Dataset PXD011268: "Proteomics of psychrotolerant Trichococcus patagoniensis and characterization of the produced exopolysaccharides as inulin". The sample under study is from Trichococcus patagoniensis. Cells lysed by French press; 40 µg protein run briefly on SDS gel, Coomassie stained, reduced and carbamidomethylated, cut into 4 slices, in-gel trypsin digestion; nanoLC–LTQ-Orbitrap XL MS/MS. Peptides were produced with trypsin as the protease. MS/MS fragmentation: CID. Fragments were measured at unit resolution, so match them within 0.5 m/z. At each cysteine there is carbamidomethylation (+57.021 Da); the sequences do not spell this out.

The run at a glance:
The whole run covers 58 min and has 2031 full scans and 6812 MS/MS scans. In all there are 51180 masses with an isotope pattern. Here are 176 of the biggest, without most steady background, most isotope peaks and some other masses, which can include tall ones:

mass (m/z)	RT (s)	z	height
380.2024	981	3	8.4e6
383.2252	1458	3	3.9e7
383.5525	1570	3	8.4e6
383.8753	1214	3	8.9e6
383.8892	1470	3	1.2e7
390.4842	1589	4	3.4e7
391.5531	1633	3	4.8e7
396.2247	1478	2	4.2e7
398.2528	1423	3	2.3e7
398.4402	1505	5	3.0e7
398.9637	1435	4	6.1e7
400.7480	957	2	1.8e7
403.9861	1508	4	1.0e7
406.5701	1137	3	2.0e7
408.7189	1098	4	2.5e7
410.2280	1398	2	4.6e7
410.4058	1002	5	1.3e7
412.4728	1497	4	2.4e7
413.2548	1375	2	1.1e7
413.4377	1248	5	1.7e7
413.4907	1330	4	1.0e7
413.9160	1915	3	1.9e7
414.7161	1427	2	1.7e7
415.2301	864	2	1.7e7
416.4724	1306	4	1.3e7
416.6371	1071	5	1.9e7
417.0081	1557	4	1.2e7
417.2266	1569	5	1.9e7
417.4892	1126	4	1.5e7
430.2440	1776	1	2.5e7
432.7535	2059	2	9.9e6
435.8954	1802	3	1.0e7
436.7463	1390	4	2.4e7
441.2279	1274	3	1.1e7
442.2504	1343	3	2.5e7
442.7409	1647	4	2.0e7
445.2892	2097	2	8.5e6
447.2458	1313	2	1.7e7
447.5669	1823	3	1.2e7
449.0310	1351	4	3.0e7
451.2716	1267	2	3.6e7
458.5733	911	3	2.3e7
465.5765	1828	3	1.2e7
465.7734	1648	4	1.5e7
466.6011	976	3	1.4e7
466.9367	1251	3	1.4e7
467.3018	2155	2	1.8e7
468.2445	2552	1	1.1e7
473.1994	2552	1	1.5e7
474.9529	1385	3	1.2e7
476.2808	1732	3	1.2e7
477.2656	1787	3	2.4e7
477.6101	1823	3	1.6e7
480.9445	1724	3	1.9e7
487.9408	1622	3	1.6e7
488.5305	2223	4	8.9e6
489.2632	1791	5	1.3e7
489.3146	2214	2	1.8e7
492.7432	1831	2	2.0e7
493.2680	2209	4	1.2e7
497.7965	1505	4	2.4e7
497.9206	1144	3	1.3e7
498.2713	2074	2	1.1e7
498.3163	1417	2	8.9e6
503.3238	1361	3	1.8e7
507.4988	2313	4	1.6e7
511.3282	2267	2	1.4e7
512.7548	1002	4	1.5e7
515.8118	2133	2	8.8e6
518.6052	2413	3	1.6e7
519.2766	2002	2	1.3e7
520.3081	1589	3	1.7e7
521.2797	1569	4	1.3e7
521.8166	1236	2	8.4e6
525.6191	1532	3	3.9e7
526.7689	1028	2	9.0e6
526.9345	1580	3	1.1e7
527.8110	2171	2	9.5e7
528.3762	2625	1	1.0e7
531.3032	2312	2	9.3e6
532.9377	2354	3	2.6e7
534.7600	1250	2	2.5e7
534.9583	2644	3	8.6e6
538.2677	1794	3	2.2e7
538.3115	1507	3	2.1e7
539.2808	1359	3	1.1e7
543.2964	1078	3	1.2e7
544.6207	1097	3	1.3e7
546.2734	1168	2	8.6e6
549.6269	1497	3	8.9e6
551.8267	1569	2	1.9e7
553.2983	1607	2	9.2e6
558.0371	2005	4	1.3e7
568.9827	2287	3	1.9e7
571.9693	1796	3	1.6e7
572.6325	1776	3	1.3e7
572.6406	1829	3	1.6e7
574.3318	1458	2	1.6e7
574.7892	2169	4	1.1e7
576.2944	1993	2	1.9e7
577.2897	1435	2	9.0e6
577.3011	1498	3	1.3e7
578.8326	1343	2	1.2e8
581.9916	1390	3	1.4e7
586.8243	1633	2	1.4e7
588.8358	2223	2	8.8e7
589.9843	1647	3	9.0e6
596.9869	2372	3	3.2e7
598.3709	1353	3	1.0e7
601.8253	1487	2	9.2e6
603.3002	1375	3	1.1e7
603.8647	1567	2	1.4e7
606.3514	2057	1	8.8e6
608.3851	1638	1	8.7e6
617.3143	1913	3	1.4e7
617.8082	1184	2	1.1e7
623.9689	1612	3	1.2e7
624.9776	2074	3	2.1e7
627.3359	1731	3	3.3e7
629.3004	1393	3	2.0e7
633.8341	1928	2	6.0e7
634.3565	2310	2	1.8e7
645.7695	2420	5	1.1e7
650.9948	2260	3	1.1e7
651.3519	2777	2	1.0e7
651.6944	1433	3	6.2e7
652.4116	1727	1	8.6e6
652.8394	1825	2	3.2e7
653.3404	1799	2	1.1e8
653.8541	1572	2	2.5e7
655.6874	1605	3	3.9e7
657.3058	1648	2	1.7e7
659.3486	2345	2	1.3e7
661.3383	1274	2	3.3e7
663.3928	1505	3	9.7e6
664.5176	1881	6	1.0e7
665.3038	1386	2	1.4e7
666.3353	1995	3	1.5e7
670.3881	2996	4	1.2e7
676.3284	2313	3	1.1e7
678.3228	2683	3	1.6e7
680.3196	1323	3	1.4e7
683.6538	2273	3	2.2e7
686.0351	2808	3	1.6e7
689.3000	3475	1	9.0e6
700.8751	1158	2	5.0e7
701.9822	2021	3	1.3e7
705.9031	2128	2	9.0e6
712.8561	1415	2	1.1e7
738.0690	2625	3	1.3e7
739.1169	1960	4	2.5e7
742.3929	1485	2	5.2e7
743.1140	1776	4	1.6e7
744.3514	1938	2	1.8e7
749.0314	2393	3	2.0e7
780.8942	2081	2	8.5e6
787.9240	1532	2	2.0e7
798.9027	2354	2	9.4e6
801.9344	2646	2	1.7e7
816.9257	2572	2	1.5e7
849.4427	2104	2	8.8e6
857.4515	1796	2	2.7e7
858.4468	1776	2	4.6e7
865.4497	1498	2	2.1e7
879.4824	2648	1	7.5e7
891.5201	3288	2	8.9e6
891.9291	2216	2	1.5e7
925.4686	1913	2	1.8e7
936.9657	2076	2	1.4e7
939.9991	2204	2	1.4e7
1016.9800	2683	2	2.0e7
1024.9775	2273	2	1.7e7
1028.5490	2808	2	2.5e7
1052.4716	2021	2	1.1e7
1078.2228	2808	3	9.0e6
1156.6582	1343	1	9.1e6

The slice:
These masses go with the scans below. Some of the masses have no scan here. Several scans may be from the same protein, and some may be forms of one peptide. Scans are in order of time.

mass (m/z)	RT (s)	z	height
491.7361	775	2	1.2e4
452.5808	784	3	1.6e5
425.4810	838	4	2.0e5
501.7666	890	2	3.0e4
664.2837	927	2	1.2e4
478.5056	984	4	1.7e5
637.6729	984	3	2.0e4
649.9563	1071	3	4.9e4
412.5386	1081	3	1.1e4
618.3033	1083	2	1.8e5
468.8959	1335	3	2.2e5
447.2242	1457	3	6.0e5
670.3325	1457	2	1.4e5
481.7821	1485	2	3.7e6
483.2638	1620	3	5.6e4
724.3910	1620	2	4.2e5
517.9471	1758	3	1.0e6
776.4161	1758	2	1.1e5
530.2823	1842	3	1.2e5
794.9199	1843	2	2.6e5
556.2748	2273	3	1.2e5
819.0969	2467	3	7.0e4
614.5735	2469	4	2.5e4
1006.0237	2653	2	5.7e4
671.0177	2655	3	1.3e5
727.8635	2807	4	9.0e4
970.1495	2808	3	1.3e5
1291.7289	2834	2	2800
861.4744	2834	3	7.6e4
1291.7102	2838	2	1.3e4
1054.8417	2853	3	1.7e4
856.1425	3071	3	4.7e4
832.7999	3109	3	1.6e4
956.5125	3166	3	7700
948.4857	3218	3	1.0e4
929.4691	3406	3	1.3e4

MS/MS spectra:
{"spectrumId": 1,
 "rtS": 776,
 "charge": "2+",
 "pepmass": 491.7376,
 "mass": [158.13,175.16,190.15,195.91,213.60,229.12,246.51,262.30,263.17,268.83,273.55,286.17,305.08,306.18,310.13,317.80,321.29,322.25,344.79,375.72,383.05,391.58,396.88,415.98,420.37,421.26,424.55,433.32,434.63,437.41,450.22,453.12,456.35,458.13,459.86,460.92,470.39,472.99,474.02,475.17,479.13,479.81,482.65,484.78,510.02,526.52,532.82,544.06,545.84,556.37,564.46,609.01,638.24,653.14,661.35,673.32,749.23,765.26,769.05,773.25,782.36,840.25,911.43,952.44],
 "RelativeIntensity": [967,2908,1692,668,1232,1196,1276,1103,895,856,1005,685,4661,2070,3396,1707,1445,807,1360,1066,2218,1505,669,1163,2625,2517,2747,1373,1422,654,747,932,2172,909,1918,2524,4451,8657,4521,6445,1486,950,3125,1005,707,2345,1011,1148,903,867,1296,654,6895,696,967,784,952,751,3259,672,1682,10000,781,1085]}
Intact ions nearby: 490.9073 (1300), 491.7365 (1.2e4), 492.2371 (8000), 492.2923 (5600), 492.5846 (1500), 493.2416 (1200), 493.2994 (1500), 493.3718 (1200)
Candidate sequences:
  AAAMQAEYK	99%
Source protein: 4-hydroxy-tetrahydrodipicolinate synthase (dapA, A0A2T5IHH5)
Annotation: b3-H2O = 195.91; y2 = 310.13; y8^2+ = 456.35; b5 = 472.99; parent-H2O^2+ = 482.65; y4 = 510.02; b6 = 544.06; y5 = 638.24; b7 = 673.32; y6 = 769.05; y7 = 840.25; y8 = 911.43

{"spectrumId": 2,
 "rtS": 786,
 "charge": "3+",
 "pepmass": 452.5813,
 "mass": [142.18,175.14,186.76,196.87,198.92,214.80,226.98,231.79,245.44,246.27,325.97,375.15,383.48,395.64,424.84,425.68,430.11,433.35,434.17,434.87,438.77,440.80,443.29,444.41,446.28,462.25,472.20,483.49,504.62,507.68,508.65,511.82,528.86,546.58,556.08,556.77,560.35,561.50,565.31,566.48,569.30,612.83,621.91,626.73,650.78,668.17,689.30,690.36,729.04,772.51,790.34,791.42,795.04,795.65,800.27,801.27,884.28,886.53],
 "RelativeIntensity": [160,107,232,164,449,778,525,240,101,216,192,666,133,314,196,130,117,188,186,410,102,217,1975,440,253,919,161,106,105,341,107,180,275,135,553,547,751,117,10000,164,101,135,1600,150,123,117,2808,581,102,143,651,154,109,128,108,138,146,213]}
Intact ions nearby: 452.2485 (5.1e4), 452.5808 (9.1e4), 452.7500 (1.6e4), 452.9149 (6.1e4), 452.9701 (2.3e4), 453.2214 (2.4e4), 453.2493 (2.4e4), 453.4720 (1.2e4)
Candidate sequences:
  LIDKPNGGVSEAR	99%
Source protein: Glycosyl transferase family 2 (C8U37_102137, A0A2T5IQD4)
Annotation: y4^2+ = 231.79; y2 = 246.27; y3 = 375.15; y9-H2O^2+ = 434.87; y9^2+ = 443.29; y4 = 462.25; y10^2+ = 507.68; y11^2+ = 565.31; y12^2+ = 621.91; y9 = 886.53

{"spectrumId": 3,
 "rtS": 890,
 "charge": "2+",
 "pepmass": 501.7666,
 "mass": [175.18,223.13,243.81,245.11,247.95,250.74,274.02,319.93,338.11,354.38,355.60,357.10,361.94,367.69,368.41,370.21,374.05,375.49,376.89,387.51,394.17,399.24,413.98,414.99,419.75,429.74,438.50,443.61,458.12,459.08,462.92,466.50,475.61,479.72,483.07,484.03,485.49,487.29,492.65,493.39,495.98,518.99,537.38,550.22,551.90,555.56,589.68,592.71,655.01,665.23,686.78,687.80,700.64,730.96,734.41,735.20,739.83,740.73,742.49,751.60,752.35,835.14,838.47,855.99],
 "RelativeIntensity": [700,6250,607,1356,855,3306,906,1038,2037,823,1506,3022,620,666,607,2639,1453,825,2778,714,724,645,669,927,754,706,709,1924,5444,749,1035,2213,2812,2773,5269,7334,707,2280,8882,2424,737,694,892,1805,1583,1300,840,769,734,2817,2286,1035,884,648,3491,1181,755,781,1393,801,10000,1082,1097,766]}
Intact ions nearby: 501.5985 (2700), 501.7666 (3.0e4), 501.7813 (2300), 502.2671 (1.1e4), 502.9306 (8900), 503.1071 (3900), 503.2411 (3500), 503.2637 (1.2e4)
Candidate sequences:
  SYSYKLNK	98%
Source protein: Large ribosomal subunit protein uL4 (rplD, A0A2T5IP90)
Annotation: a2 = 223.13; b2 = 250.74; b3-H2O = 319.93; b3 = 338.11; y3 = 374.05; y6^2+ = 376.89; y7^2+ = 458.12; b4-H2O = 483.07; parent-H2O^2+ = 492.65; y5 = 665.23; y6 = 752.35

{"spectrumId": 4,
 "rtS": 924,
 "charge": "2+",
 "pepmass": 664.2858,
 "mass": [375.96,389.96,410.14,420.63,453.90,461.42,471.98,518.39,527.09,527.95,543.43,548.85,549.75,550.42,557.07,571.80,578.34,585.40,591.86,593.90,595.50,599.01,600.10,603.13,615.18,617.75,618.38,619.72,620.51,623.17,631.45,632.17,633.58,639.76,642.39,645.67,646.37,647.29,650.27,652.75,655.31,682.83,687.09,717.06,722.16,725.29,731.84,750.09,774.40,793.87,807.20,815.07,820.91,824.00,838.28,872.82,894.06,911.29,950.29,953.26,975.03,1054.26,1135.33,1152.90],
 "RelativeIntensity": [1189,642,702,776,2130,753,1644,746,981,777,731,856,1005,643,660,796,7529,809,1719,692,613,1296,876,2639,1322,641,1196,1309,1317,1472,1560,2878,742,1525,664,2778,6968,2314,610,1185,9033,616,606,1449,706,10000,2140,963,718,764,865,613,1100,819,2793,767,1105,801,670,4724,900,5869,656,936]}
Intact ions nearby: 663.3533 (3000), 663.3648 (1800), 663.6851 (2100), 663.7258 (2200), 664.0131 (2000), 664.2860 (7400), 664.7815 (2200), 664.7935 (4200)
Candidate sequences:
  SGETDIM(ox)GSVCR	99%
Source protein: Glycosyl transferase family 2 (C8U37_102137, A0A2T5IQD4)
Annotation: b5-H2O = 471.98; y5 = 578.34; b6 = 603.13; parent-H2O^2+ = 655.31; a7 = 722.16; y6 = 725.29; b7 = 750.09; b8 = 807.20; y7 = 838.28; b9 = 894.06; y8 = 953.26; y9 = 1054.26; b11-H2O = 1135.33

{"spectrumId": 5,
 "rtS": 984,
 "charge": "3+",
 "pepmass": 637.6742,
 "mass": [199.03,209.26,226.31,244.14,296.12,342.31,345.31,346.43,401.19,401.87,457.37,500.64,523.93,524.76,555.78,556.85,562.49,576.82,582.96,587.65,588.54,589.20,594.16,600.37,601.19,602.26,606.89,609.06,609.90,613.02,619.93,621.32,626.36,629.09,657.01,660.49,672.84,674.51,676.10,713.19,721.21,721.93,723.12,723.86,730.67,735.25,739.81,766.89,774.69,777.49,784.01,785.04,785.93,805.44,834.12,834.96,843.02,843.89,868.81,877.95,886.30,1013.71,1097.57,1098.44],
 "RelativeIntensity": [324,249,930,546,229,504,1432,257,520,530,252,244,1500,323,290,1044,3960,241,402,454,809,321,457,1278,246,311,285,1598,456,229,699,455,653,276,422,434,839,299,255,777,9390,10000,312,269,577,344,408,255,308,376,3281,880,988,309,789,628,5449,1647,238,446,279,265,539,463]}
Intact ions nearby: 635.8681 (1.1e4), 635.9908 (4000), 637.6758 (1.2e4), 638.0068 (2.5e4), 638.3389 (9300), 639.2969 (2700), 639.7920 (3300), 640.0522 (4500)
Candidate sequences:
  LIDKPNGGVSEARNDGLR	99%
Source protein: Glycosyl transferase family 2 (C8U37_102137, A0A2T5IQD4)
Annotation: b2-H2O = 209.26; b3 = 342.31; y3 = 345.31; y15^3+ = 523.93; b11^2+ = 555.78; y16^3+ = 562.49; y17^3+ = 600.37; y13^2+ = 672.84; y14^2+ = 721.21; b15^2+ = 784.01; y16^2+ = 843.02

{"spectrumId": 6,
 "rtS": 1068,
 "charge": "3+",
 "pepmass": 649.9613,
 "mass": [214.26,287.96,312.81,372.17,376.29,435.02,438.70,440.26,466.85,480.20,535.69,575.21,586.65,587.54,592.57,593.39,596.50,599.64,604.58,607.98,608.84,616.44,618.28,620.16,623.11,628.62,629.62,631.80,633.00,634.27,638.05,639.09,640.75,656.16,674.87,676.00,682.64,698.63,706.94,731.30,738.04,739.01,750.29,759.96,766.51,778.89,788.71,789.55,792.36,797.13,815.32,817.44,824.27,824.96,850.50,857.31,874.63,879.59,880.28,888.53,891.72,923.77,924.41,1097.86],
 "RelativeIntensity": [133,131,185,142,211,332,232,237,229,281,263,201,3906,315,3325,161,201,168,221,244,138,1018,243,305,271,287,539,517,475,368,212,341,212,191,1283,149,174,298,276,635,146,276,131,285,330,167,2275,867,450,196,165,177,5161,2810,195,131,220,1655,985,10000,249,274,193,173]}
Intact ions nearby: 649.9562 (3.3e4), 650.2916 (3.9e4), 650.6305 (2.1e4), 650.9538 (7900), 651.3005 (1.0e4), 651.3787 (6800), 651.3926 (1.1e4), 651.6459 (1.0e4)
Candidate sequences:
  TAQADICM(ox)CNYVKETK	99%
Source protein: Glycosyl transferase family 2 (C8U37_102137, A0A2T5IQD4)
Annotation: y14^3+ = 592.57; y15^3+ = 616.44; y10^2+ = 674.87; y11^2+ = 731.30; y12^2+ = 788.71; y13^2+ = 824.27; y14-H2O^2+ = 879.59; y14-NH3^2+ = 880.28; y14^2+ = 888.53

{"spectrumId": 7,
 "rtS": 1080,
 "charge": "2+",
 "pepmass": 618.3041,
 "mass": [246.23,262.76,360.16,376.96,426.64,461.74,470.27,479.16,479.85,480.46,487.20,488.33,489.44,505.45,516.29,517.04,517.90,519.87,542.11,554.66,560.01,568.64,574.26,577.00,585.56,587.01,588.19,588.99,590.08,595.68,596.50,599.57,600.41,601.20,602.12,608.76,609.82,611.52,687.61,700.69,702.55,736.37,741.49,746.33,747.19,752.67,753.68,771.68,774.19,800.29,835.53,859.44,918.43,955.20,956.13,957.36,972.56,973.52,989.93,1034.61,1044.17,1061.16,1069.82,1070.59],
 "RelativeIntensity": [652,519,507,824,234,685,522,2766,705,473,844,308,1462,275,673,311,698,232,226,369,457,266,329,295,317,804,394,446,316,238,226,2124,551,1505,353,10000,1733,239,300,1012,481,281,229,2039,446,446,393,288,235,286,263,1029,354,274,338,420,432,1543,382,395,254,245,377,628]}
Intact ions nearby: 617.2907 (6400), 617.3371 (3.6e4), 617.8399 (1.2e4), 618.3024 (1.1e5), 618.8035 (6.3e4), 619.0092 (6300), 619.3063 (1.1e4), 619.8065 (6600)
Candidate sequences:
  VYNLEQENAR	99%
Source protein: Cell shape-determining protein MreC (C8U37_101154, A0A2T5IR64)
Annotation: y2 = 246.23; b3 = 376.96; y8^2+ = 487.20; y4 = 489.44; b5-H2O = 601.20; b5-H2O iso1 = 602.12; y6 = 746.33; y7 = 859.44; b8-H2O = 972.56; y8 = 973.52

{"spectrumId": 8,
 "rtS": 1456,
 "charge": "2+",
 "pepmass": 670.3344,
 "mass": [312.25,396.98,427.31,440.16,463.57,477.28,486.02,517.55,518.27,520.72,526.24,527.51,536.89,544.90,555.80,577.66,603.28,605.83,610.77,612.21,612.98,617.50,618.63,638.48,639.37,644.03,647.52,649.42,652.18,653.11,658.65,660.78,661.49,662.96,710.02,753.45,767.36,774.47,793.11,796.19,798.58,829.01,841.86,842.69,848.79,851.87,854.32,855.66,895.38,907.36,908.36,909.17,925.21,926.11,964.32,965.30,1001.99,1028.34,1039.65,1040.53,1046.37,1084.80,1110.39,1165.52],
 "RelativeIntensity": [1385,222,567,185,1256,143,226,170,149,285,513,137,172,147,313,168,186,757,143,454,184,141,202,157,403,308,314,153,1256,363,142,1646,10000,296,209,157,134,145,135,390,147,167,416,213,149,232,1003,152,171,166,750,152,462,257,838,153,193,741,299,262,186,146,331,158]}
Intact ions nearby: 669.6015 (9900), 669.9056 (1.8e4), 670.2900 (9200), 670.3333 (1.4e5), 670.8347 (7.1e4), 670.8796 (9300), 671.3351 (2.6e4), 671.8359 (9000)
Candidate sequences:
  EGIDASQLVDHR	99%
Source protein: Phosphate-binding protein (C8U37_106148, A0A2T5IMM3)
Annotation: y2 = 312.25; y3 = 427.31; y8^2+ = 463.57; b5 = 486.02; y9^2+ = 520.72; y4 = 526.24; y11^2+ = 605.83; y5 = 639.37; parent-H2O^2+ = 661.49; y7 = 854.32; y8-NH3 = 908.36; y8-NH3 iso1 = 909.17; b10 = 1028.34

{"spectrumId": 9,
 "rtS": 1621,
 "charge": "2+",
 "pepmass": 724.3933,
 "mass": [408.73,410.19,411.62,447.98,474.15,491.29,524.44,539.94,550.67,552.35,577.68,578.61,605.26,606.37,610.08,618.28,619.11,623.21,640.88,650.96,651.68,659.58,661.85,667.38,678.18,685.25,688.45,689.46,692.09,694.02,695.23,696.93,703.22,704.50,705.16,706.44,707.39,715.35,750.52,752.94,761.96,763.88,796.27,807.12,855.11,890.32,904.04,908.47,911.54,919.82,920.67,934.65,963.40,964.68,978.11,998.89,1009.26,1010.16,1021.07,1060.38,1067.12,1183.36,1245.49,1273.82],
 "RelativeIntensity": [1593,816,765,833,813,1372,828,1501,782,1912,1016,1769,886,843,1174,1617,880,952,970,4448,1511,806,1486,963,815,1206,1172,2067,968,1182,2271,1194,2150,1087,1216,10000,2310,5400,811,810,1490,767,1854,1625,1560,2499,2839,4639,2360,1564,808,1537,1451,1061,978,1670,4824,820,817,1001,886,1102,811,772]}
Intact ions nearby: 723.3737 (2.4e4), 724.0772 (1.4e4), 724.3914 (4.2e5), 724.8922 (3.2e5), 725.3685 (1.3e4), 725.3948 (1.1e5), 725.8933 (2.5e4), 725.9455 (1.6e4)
Candidate sequences:
  VLLLTTSNDTTNR	99%
Source protein: Cell shape-determining protein MreC (C8U37_101154, A0A2T5IR64)
Annotation: y11^2+ = 618.28; b6-H2O = 623.21; parent-H2O^2+ = 715.35; y7 = 807.12; y8 = 908.47; y9 = 1009.26; y9 iso1 = 1010.16

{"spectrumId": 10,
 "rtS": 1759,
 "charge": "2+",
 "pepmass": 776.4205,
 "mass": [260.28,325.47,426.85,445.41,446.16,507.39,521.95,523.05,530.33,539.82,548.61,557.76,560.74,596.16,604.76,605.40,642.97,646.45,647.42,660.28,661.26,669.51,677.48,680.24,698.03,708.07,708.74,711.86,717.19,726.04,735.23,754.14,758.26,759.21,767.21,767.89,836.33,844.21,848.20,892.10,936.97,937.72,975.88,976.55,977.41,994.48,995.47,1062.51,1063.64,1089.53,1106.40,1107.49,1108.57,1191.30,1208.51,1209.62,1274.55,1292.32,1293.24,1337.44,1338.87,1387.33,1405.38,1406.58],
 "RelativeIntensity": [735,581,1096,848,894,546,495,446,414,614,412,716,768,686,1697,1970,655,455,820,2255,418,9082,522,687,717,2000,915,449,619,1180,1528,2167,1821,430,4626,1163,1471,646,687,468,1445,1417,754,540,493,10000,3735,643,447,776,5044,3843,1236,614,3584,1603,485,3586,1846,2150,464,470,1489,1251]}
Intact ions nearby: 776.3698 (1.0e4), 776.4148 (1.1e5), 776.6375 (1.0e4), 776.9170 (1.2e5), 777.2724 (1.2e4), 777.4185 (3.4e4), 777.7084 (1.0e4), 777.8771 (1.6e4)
Candidate sequences:
  TLETIGTKFDGEIK	99%
Source protein: S-adenosylmethionine:tRNA ribosyltransferase-isomerase (queA, A0A2T5ILH0)
Annotation: y2 = 260.28; y4 = 446.16; a5 = 530.33; y11^2+ = 604.76; y12-H2O^2+ = 660.28; y12^2+ = 669.51; y6 = 708.07; y13^2+ = 726.04; parent-H2O^2+ = 767.21; y7 = 836.33; b8 = 844.21; y9-H2O = 976.55; y9 = 994.48; y9 iso1 = 995.47; b10 = 1106.40; y10 = 1107.49; y10 iso1 = 1108.57; y11 = 1208.51; y11 iso1 = 1209.62; b12-H2O = 1274.55; b12 = 1292.32; b12 iso1 = 1293.24; y12 = 1337.44; b13 = 1405.38

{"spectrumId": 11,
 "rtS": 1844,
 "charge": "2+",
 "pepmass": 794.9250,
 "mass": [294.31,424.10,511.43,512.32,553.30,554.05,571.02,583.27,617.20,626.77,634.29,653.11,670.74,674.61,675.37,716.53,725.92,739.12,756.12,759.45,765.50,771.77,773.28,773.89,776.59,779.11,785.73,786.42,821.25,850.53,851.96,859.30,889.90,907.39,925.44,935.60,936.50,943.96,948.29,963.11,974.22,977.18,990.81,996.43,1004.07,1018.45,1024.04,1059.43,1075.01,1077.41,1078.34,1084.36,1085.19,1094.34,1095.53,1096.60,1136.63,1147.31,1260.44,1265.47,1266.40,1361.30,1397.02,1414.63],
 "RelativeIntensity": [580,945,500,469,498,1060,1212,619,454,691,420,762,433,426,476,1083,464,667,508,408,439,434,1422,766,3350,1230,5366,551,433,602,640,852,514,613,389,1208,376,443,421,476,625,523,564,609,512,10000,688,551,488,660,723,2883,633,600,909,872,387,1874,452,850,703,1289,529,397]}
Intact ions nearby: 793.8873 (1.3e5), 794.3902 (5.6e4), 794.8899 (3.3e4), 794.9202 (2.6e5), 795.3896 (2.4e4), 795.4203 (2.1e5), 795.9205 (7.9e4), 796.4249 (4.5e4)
Candidate sequences:
  QVTIEPAGEVYNIR	99%
Source protein: Cell shape-determining protein MreC (C8U37_101154, A0A2T5IR64)
Annotation: b4-H2O = 424.10; b5-NH3 = 554.05; b5 = 571.02; b7 = 739.12; b8-NH3 = 779.11; parent-H2O^2+ = 785.73; y9 = 1018.45; y10 = 1147.31; y11 = 1260.44; y12 = 1361.30; b13 = 1414.63

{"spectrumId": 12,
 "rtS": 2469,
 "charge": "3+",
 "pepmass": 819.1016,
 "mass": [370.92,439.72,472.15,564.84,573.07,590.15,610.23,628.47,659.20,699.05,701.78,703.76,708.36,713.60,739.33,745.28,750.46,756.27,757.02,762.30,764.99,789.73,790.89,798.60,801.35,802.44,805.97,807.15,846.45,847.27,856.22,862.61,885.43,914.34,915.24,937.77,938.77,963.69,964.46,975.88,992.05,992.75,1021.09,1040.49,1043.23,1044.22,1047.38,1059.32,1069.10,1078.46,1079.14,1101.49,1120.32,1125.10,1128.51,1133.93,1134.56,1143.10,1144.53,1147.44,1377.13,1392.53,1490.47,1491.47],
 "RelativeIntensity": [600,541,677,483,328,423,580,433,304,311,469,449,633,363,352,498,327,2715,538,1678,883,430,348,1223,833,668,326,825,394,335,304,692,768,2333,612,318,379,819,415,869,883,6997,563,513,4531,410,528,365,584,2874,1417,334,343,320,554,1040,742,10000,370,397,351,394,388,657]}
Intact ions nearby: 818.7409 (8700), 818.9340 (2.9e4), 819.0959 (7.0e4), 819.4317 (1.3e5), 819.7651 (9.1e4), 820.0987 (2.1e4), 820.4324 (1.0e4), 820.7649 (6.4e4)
Candidate sequences:
  AVEATGVDAILSVTPYYNKTSQK	90%
Source protein: 4-hydroxy-tetrahydrodipicolinate synthase (dapA, A0A2T5IHH5)
Annotation: b5 = 472.15; b7 = 628.47; y12^2+ = 708.36; y13^2+ = 764.99; y16^2+ = 914.34; y18^2+ = 992.75; b11 = 1040.49; y19^2+ = 1043.23; y20^2+ = 1078.46; y9 = 1128.51; y21^2+ = 1143.10

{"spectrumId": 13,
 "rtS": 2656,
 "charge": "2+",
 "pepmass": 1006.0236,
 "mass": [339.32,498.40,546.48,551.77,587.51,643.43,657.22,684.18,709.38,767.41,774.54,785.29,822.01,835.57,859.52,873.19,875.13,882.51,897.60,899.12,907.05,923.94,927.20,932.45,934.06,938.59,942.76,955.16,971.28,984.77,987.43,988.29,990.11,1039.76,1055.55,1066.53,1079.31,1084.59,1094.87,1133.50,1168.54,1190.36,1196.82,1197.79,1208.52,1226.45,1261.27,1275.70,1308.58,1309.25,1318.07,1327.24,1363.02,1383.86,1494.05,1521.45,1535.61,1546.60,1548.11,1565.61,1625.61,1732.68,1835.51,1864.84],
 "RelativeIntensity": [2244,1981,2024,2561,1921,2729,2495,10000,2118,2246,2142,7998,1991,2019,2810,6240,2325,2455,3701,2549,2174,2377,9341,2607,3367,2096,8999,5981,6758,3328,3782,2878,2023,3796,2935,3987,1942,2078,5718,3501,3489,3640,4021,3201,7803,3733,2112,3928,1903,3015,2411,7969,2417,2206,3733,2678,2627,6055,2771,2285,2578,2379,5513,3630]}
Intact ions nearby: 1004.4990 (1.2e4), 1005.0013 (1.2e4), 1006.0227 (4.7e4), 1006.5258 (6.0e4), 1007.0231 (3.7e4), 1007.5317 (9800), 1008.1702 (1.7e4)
Candidate sequences:
  AVEATGVDAILSVTPYYNK	90%
Source protein: 4-hydroxy-tetrahydrodipicolinate synthase (dapA, A0A2T5IHH5)
Annotation: y5 = 684.18; y6 = 785.29; b10 = 927.20; y8 = 971.28; y9 = 1084.59; b13-H2O = 1208.52; b13 = 1226.45; b17-H2O = 1732.68; b18 = 1864.84

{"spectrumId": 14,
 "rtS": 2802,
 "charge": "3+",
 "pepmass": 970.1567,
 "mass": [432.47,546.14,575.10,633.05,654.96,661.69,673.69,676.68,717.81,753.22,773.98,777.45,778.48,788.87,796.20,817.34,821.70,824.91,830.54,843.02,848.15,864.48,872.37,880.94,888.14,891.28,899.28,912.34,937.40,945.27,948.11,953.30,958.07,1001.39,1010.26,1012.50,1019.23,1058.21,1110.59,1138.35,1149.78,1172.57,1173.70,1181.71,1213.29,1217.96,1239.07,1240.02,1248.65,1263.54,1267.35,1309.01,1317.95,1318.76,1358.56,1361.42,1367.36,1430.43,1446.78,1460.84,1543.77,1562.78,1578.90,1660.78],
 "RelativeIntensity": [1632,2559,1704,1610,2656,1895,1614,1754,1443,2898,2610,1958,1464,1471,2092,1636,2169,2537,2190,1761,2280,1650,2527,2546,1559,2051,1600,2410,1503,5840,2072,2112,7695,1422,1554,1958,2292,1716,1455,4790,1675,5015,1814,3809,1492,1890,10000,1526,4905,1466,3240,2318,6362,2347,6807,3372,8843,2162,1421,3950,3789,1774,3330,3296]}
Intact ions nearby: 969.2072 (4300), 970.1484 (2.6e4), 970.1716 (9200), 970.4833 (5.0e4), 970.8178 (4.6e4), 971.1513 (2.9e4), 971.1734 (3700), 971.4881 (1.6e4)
Candidate sequences:
  ATFDKWVLAGEESIITQEQESNGTVR	99%
Source protein: Phosphate-binding protein (C8U37_106148, A0A2T5IMM3)
Annotation: y5 = 546.14; y6 = 633.05; b13^2+ = 717.81; b7 = 848.15; y8-H2O or b16-H2O^2+ = 872.37; b17^2+ = 945.27; b18^2+ = 1010.26; y9 = 1019.23; b20^2+ = 1138.35; b21^2+ = 1181.71; b22^2+ = 1239.07; y11 = 1248.65; b23^2+ = 1267.35; b24-H2O^2+ = 1309.01; b24^2+ = 1317.95; b25-H2O^2+ = 1358.56; y12 = 1361.42; b25^2+ = 1367.36; b15 = 1660.78

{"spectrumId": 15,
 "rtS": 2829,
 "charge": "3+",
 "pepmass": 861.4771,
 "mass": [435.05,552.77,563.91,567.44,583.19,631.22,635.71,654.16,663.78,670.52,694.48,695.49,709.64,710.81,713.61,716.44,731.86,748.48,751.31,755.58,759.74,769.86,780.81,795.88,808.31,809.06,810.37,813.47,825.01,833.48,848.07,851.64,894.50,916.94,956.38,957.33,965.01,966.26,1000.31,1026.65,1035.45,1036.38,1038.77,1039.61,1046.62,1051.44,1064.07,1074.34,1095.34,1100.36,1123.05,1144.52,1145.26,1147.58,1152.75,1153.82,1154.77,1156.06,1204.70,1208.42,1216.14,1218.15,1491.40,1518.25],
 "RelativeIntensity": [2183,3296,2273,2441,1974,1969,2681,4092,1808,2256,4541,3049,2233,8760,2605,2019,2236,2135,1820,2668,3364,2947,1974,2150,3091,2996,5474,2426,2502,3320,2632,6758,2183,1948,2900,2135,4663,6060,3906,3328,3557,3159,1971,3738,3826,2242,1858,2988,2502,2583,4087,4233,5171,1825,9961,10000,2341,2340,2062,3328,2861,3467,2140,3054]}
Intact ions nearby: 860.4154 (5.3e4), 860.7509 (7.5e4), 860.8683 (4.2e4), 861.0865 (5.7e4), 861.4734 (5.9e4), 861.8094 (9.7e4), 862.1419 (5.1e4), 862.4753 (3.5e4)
Candidate sequences:
  VAIVGITPIVTPGVGVTDLSM(ox)EELR	90%
Source protein: Phosphate-binding protein (C8U37_106148, A0A2T5IMM3)
Annotation: b7 = 654.16; b8 = 751.31; y14^2+ = 759.74; y15^2+ = 810.37; y18^2+ = 965.01; b22-H2O^2+ = 1074.34; y21^2+ = 1100.36; b24^2+ = 1204.70; y10 = 1208.42

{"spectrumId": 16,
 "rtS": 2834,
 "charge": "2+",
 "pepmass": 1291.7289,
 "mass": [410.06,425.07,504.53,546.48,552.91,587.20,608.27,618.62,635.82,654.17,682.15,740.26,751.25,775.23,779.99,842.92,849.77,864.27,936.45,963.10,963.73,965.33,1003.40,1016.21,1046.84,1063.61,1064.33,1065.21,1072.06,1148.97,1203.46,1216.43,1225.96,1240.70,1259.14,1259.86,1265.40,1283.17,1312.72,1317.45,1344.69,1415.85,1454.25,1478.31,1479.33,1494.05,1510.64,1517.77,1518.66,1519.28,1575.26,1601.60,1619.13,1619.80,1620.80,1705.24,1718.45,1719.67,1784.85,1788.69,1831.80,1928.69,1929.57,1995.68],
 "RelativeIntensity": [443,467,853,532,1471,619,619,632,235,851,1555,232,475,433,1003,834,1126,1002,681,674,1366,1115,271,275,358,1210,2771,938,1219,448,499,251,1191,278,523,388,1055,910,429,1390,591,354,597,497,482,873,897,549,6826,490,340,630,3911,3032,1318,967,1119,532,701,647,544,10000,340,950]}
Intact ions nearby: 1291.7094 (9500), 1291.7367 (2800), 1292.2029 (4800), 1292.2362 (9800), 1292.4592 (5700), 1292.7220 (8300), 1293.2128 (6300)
The same neutral mass as scan 15, at another charge and at about the same time. Recurring here: that scan's b7, b8 and y18^2+.
Candidate sequences:
  VAIVGITPIVTPGVGVTDLSM(ox)EELR	90%
Source protein: Phosphate-binding protein (C8U37_106148, A0A2T5IMM3)
Annotation: b6 = 552.91; b7 = 654.17; b8 = 751.25; y6 = 779.99; b9 = 864.27; y18^2+ = 965.33; b11 = 1064.33; b11 iso1 = 1065.21; y20^2+ = 1072.06; y11 = 1265.40; b14 = 1317.45; y14 = 1518.66; y15-H2O = 1601.60; y15 = 1619.80; y15 iso1 = 1620.80; y16 = 1718.45; b19-H2O = 1784.85; y17 = 1831.80; y18 = 1928.69; y18 iso1 = 1929.57

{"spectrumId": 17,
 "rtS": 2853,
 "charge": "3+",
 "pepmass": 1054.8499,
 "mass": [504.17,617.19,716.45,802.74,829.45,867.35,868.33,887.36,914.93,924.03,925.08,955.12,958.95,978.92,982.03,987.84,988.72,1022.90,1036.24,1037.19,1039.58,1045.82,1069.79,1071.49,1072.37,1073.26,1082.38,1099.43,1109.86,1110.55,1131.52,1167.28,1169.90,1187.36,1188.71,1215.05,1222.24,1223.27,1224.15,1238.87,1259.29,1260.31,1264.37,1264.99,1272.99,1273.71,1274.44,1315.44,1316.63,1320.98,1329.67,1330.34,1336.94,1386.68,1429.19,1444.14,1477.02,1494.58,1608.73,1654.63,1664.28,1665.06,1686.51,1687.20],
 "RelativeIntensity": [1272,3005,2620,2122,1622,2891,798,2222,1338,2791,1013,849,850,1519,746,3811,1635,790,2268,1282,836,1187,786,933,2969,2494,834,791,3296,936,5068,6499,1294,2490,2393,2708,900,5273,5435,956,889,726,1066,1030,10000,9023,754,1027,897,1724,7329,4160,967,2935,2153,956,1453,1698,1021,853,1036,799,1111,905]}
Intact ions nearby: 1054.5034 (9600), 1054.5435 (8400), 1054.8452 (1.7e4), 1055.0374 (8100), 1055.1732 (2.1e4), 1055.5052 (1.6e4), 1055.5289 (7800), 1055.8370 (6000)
Candidate sequences:
  TGEITDKHFTDMVEELQDGDALVLNNTR as its M+1 isotope	99%
Source protein: S-adenosylmethionine:tRNA ribosyltransferase-isomerase (queA, A0A2T5ILH0)
Annotation: y4 = 504.17; y5 or b6 = 617.19; y6 or b19^3+ = 716.45; b14^2+ = 802.74; y7 = 829.45; b15^2+ = 867.35; b16-H2O^2+ = 914.93; b16^2+ = 924.03; y17^2+ or y25^3+ = 958.95; b17-H2O^2+ = 978.92; b17^2+ = 987.84; b18^2+ = 1045.82; y10 = 1072.37; y10 iso1 = 1073.26; b20^2+ = 1131.52; b21^2+ = 1167.28; y11 = 1187.36; b22^2+ = 1223.27; y22^2+ or b23^2+ = 1272.99; y12 = 1315.44; y12 iso1 = 1316.63; b24^2+ = 1329.67; y23^2+ = 1330.34; b25^2+ = 1386.68; b26^2+ = 1444.14; b27^2+ = 1494.58

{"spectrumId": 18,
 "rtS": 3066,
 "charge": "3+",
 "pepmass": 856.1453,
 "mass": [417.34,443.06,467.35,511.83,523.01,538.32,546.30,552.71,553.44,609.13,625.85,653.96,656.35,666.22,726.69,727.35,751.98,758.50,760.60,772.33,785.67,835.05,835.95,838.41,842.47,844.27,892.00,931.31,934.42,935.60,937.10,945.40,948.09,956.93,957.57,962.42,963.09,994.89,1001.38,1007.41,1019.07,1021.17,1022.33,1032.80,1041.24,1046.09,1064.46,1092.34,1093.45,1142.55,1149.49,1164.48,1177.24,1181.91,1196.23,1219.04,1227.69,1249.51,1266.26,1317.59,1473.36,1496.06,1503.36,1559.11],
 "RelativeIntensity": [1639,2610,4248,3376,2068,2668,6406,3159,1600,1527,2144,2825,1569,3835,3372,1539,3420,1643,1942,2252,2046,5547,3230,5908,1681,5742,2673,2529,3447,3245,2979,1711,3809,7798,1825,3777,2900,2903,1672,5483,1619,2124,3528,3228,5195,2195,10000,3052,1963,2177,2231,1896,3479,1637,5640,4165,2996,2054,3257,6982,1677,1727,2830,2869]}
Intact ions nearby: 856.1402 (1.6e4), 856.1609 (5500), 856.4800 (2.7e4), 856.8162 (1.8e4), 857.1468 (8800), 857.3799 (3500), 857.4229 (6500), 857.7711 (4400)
Relative to scan 15, the neutral mass is about 16.00 Da lighter. Shifted by that mass, divided by the ion's charge: that scan's y14^2+ to 751.98, y18^2+ to 956.93, y21^2+ to 1092.34.
Candidate sequences:
  VAIVGITPIVTPGVGVTDLSMEELR	90%
Source protein: Phosphate-binding protein (C8U37_106148, A0A2T5IMM3)
Annotation: y3 = 417.34; y4 = 546.30; b6 = 553.44; y14^2+ = 751.98; b20^2+ or b10-H2O = 945.40; y18^2+ = 956.93; y19^2+ = 1007.41; b11 or y20^2+ = 1064.46; y21^2+ = 1092.34; y22^2+ = 1142.55; y11 = 1249.51; b14 = 1317.59

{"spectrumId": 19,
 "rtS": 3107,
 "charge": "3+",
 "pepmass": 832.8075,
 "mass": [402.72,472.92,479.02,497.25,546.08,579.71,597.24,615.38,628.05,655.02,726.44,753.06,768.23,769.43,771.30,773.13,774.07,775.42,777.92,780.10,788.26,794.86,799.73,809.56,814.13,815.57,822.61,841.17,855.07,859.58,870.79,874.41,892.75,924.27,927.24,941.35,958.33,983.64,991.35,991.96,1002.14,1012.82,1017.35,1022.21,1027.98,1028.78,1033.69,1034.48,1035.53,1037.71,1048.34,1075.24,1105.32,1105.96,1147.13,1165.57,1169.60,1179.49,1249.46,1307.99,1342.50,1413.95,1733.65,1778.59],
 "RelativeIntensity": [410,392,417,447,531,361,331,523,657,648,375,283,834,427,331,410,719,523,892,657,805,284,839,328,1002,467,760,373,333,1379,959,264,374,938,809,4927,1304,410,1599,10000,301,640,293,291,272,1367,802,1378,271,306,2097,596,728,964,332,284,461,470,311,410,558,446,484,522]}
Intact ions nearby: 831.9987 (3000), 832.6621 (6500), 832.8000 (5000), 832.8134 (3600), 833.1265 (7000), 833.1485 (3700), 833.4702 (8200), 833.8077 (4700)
Candidate sequences:
  TGQNITPETLVELAKIDNIVSLK	99%
Source protein: 4-hydroxy-tetrahydrodipicolinate synthase (dapA, A0A2T5IHH5)
Annotation: b5-NH3 = 497.25; b6-H2O = 597.24; b6 = 615.38; y14^2+ = 777.92; y7 = 788.26; b16^2+ = 855.07; b9-H2O = 924.27; y17^2+ = 941.35; y18^2+ = 991.96; y19^2+ = 1048.34; y20^2+ = 1105.96; y21^2+ = 1169.60

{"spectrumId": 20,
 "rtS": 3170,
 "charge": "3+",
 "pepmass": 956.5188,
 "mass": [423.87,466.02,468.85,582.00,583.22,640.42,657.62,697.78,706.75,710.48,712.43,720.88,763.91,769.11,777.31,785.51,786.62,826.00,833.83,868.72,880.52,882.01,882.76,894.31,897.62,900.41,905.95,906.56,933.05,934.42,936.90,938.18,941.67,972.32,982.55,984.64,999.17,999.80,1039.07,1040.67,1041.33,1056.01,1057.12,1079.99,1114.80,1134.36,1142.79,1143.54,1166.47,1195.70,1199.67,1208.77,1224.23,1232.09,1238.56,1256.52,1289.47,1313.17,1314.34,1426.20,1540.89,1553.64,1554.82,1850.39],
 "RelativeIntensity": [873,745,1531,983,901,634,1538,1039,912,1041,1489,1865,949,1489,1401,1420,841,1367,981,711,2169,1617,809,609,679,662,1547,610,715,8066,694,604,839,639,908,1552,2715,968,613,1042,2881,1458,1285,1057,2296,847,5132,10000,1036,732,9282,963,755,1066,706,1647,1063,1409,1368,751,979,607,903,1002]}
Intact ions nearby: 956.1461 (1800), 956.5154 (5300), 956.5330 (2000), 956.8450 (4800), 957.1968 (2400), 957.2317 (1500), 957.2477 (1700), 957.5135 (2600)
Candidate sequences:
  AGVQLLGFNVGPMRLPLTDADQAVIDR as its M+1 isotope	99%
Source protein: 4-hydroxy-tetrahydrodipicolinate synthase (dapA, A0A2T5IHH5)
Annotation: b5 = 468.85; b6 = 582.00; b14^2+ = 720.88; b8-NH3 = 769.11; b15^2+ = 777.31; b16^2+ = 826.00; y24^3+ = 880.52; b17^2+ or b9-H2O = 882.01; b9 = 900.41; y16^2+ = 905.95; b18^2+ = 933.05; y17^2+ = 934.42; b10 = 999.17; y19^2+ = 1041.33; y20^2+ = 1114.80; y21^2+ = 1143.54; y22^2+ = 1199.67; b25^2+ = 1289.47; y12 = 1313.17; y12 iso1 = 1314.34; b15 = 1553.64

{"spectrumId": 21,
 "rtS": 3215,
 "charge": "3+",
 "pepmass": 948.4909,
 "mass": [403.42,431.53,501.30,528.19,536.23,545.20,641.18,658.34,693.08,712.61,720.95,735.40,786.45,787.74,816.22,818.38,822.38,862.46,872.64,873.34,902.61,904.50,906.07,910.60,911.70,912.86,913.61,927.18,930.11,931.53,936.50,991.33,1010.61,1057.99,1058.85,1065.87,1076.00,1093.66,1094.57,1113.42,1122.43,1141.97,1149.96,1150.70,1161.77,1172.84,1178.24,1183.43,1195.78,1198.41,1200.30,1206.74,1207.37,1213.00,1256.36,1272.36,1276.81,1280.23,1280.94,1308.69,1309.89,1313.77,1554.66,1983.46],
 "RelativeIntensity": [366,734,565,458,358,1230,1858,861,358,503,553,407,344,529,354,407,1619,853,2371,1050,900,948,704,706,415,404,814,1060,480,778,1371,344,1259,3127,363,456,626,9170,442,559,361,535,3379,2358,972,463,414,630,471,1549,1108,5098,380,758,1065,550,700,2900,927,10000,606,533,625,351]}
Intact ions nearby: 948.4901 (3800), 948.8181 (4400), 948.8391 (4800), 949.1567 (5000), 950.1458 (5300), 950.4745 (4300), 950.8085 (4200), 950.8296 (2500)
Candidate sequences:
  NIGM(ox)ILADNELAANLEKIDLDAVESR	90%
Source protein: Glycosyl transferase family 2 (C8U37_102137, A0A2T5IQD4)
Annotation: y13^3+ = 501.30; b5-NH3 = 528.19; b5 = 545.20; b6-NH3 = 641.18; b6 = 658.34; y15^2+ = 822.38; y8 = 904.50; y25^3+ = 910.60; y19^2+ = 1057.99; y20^2+ = 1093.66; y21^2+ = 1149.96; b11-NH3 = 1183.43; y22-NH3^2+ = 1198.41; b11 = 1200.30; y22^2+ = 1206.74; y23^2+ = 1280.23; y24^2+ = 1308.69

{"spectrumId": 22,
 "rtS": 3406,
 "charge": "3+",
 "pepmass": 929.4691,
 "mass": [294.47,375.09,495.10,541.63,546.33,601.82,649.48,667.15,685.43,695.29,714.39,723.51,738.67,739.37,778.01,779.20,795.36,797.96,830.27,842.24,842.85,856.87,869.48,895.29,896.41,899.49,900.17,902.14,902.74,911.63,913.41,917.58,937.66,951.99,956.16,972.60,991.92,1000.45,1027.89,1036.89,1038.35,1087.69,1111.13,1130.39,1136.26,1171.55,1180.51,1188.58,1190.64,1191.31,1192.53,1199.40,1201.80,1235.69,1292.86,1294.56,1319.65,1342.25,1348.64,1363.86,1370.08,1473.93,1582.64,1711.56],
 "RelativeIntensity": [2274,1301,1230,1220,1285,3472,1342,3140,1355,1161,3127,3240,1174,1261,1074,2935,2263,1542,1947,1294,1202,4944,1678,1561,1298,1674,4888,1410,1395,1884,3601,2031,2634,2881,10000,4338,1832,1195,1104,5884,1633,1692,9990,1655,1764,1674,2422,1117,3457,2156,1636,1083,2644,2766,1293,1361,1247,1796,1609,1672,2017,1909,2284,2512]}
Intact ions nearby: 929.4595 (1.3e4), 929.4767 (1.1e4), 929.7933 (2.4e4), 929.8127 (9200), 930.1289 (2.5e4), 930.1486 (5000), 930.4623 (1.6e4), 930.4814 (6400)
Candidate sequences:
  M(ox)RTSDFDFYLPEELIAQTPLLDR	90%
Source protein: S-adenosylmethionine:tRNA ribosyltransferase-isomerase (queA, A0A2T5ILH0)
Annotation: b11^2+ = 695.29; y6 = 714.39; y7 = 842.24; b7 = 869.48; y8 = 913.41; b15^2+ = 937.66; b17^2+ = 1036.89; b18^2+ = 1087.69; b19^2+ = 1136.26

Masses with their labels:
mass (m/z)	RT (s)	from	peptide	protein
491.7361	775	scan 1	AAAMQAEYK	dapA
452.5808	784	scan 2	LIDKPNGGVSEAR	Glycosyl transferase family 2 (A0A2T5IQD4)
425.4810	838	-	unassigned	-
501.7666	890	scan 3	SYSYKLNK	rplD
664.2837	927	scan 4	SGETDIM(ox)GSVCR	Glycosyl transferase family 2 (A0A2T5IQD4)
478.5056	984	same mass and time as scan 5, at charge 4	LIDKPNGGVSEARNDGLR	Glycosyl transferase family 2 (A0A2T5IQD4)
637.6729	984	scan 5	LIDKPNGGVSEARNDGLR	Glycosyl transferase family 2 (A0A2T5IQD4)
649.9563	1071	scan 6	TAQADICM(ox)CNYVKETK	Glycosyl transferase family 2 (A0A2T5IQD4)
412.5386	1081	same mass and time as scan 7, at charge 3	VYNLEQENAR	Cell shape-determining protein MreC (A0A2T5IR64)
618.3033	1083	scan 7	VYNLEQENAR	Cell shape-determining protein MreC (A0A2T5IR64)
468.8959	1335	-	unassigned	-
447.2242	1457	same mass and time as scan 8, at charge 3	EGIDASQLVDHR	Phosphate-binding protein (A0A2T5IMM3)
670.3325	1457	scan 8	EGIDASQLVDHR	Phosphate-binding protein (A0A2T5IMM3)
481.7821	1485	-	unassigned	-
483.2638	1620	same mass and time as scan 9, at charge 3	VLLLTTSNDTTNR	Cell shape-determining protein MreC (A0A2T5IR64)
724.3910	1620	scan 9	VLLLTTSNDTTNR	Cell shape-determining protein MreC (A0A2T5IR64)
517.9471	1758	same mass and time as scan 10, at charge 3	TLETIGTKFDGEIK	queA
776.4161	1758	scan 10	TLETIGTKFDGEIK	queA
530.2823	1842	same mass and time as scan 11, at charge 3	QVTIEPAGEVYNIR	Cell shape-determining protein MreC (A0A2T5IR64)
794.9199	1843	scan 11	QVTIEPAGEVYNIR	Cell shape-determining protein MreC (A0A2T5IR64)
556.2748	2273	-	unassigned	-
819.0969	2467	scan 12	AVEATGVDAILSVTPYYNKTSQK	dapA
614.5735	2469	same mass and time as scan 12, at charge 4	AVEATGVDAILSVTPYYNKTSQK	dapA
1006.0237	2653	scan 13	AVEATGVDAILSVTPYYNK	dapA
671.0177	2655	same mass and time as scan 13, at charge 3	AVEATGVDAILSVTPYYNK	dapA
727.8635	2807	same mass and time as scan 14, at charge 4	ATFDKWVLAGEESIITQEQESNGTVR	Phosphate-binding protein (A0A2T5IMM3)
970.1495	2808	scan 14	ATFDKWVLAGEESIITQEQESNGTVR	Phosphate-binding protein (A0A2T5IMM3)
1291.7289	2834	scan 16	VAIVGITPIVTPGVGVTDLSM(ox)EELR	Phosphate-binding protein (A0A2T5IMM3)
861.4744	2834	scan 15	VAIVGITPIVTPGVGVTDLSM(ox)EELR	Phosphate-binding protein (A0A2T5IMM3)
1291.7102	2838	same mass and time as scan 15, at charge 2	VAIVGITPIVTPGVGVTDLSM(ox)EELR	Phosphate-binding protein (A0A2T5IMM3)
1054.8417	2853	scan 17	TGEITDKHFTDMVEELQDGDALVLNNTR as its M+1 isotope	queA
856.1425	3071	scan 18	VAIVGITPIVTPGVGVTDLSMEELR	Phosphate-binding protein (A0A2T5IMM3)
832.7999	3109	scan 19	TGQNITPETLVELAKIDNIVSLK	dapA
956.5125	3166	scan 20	AGVQLLGFNVGPMRLPLTDADQAVIDR as its M+1 isotope	dapA
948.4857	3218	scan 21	NIGM(ox)ILADNELAANLEKIDLDAVESR	Glycosyl transferase family 2 (A0A2T5IQD4)
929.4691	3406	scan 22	M(ox)RTSDFDFYLPEELIAQTPLLDR	queA

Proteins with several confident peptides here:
- Scans 1, 12, 13, 19 and 20: 5 peptides of 4-hydroxy-tetrahydrodipicolinate synthase (dapA, A0A2T5IHH5). These scans cover residues 95-117, 143-165, 233-241 and 258-284 of its 295 residues.
- Scans 2, 4, 5, 6 and 21: 5 peptides of Glycosyl transferase family 2 (C8U37_102137, A0A2T5IQD4). These scans cover residues 62-79, 109-124, 159-170 and 291-316 of its 349 residues.
- Scans 7, 9 and 11: 3 peptides of Cell shape-determining protein MreC (C8U37_101154, A0A2T5IR64). These scans cover residues 94-103, 172-184 and 258-271 of its 284 residues.
- Scans 8, 14, 15, 16 and 18: 3 peptides of Phosphate-binding protein (C8U37_106148, A0A2T5IMM3). These scans cover residues 90-126 and 159-184 of its 286 residues.
- Scans 10, 17 and 22: 3 peptides of S-adenosylmethionine:tRNA ribosyltransferase-isomerase (queA, A0A2T5ILH0). These scans cover residues 1-23, 35-62 and 259-272 of its 342 residues.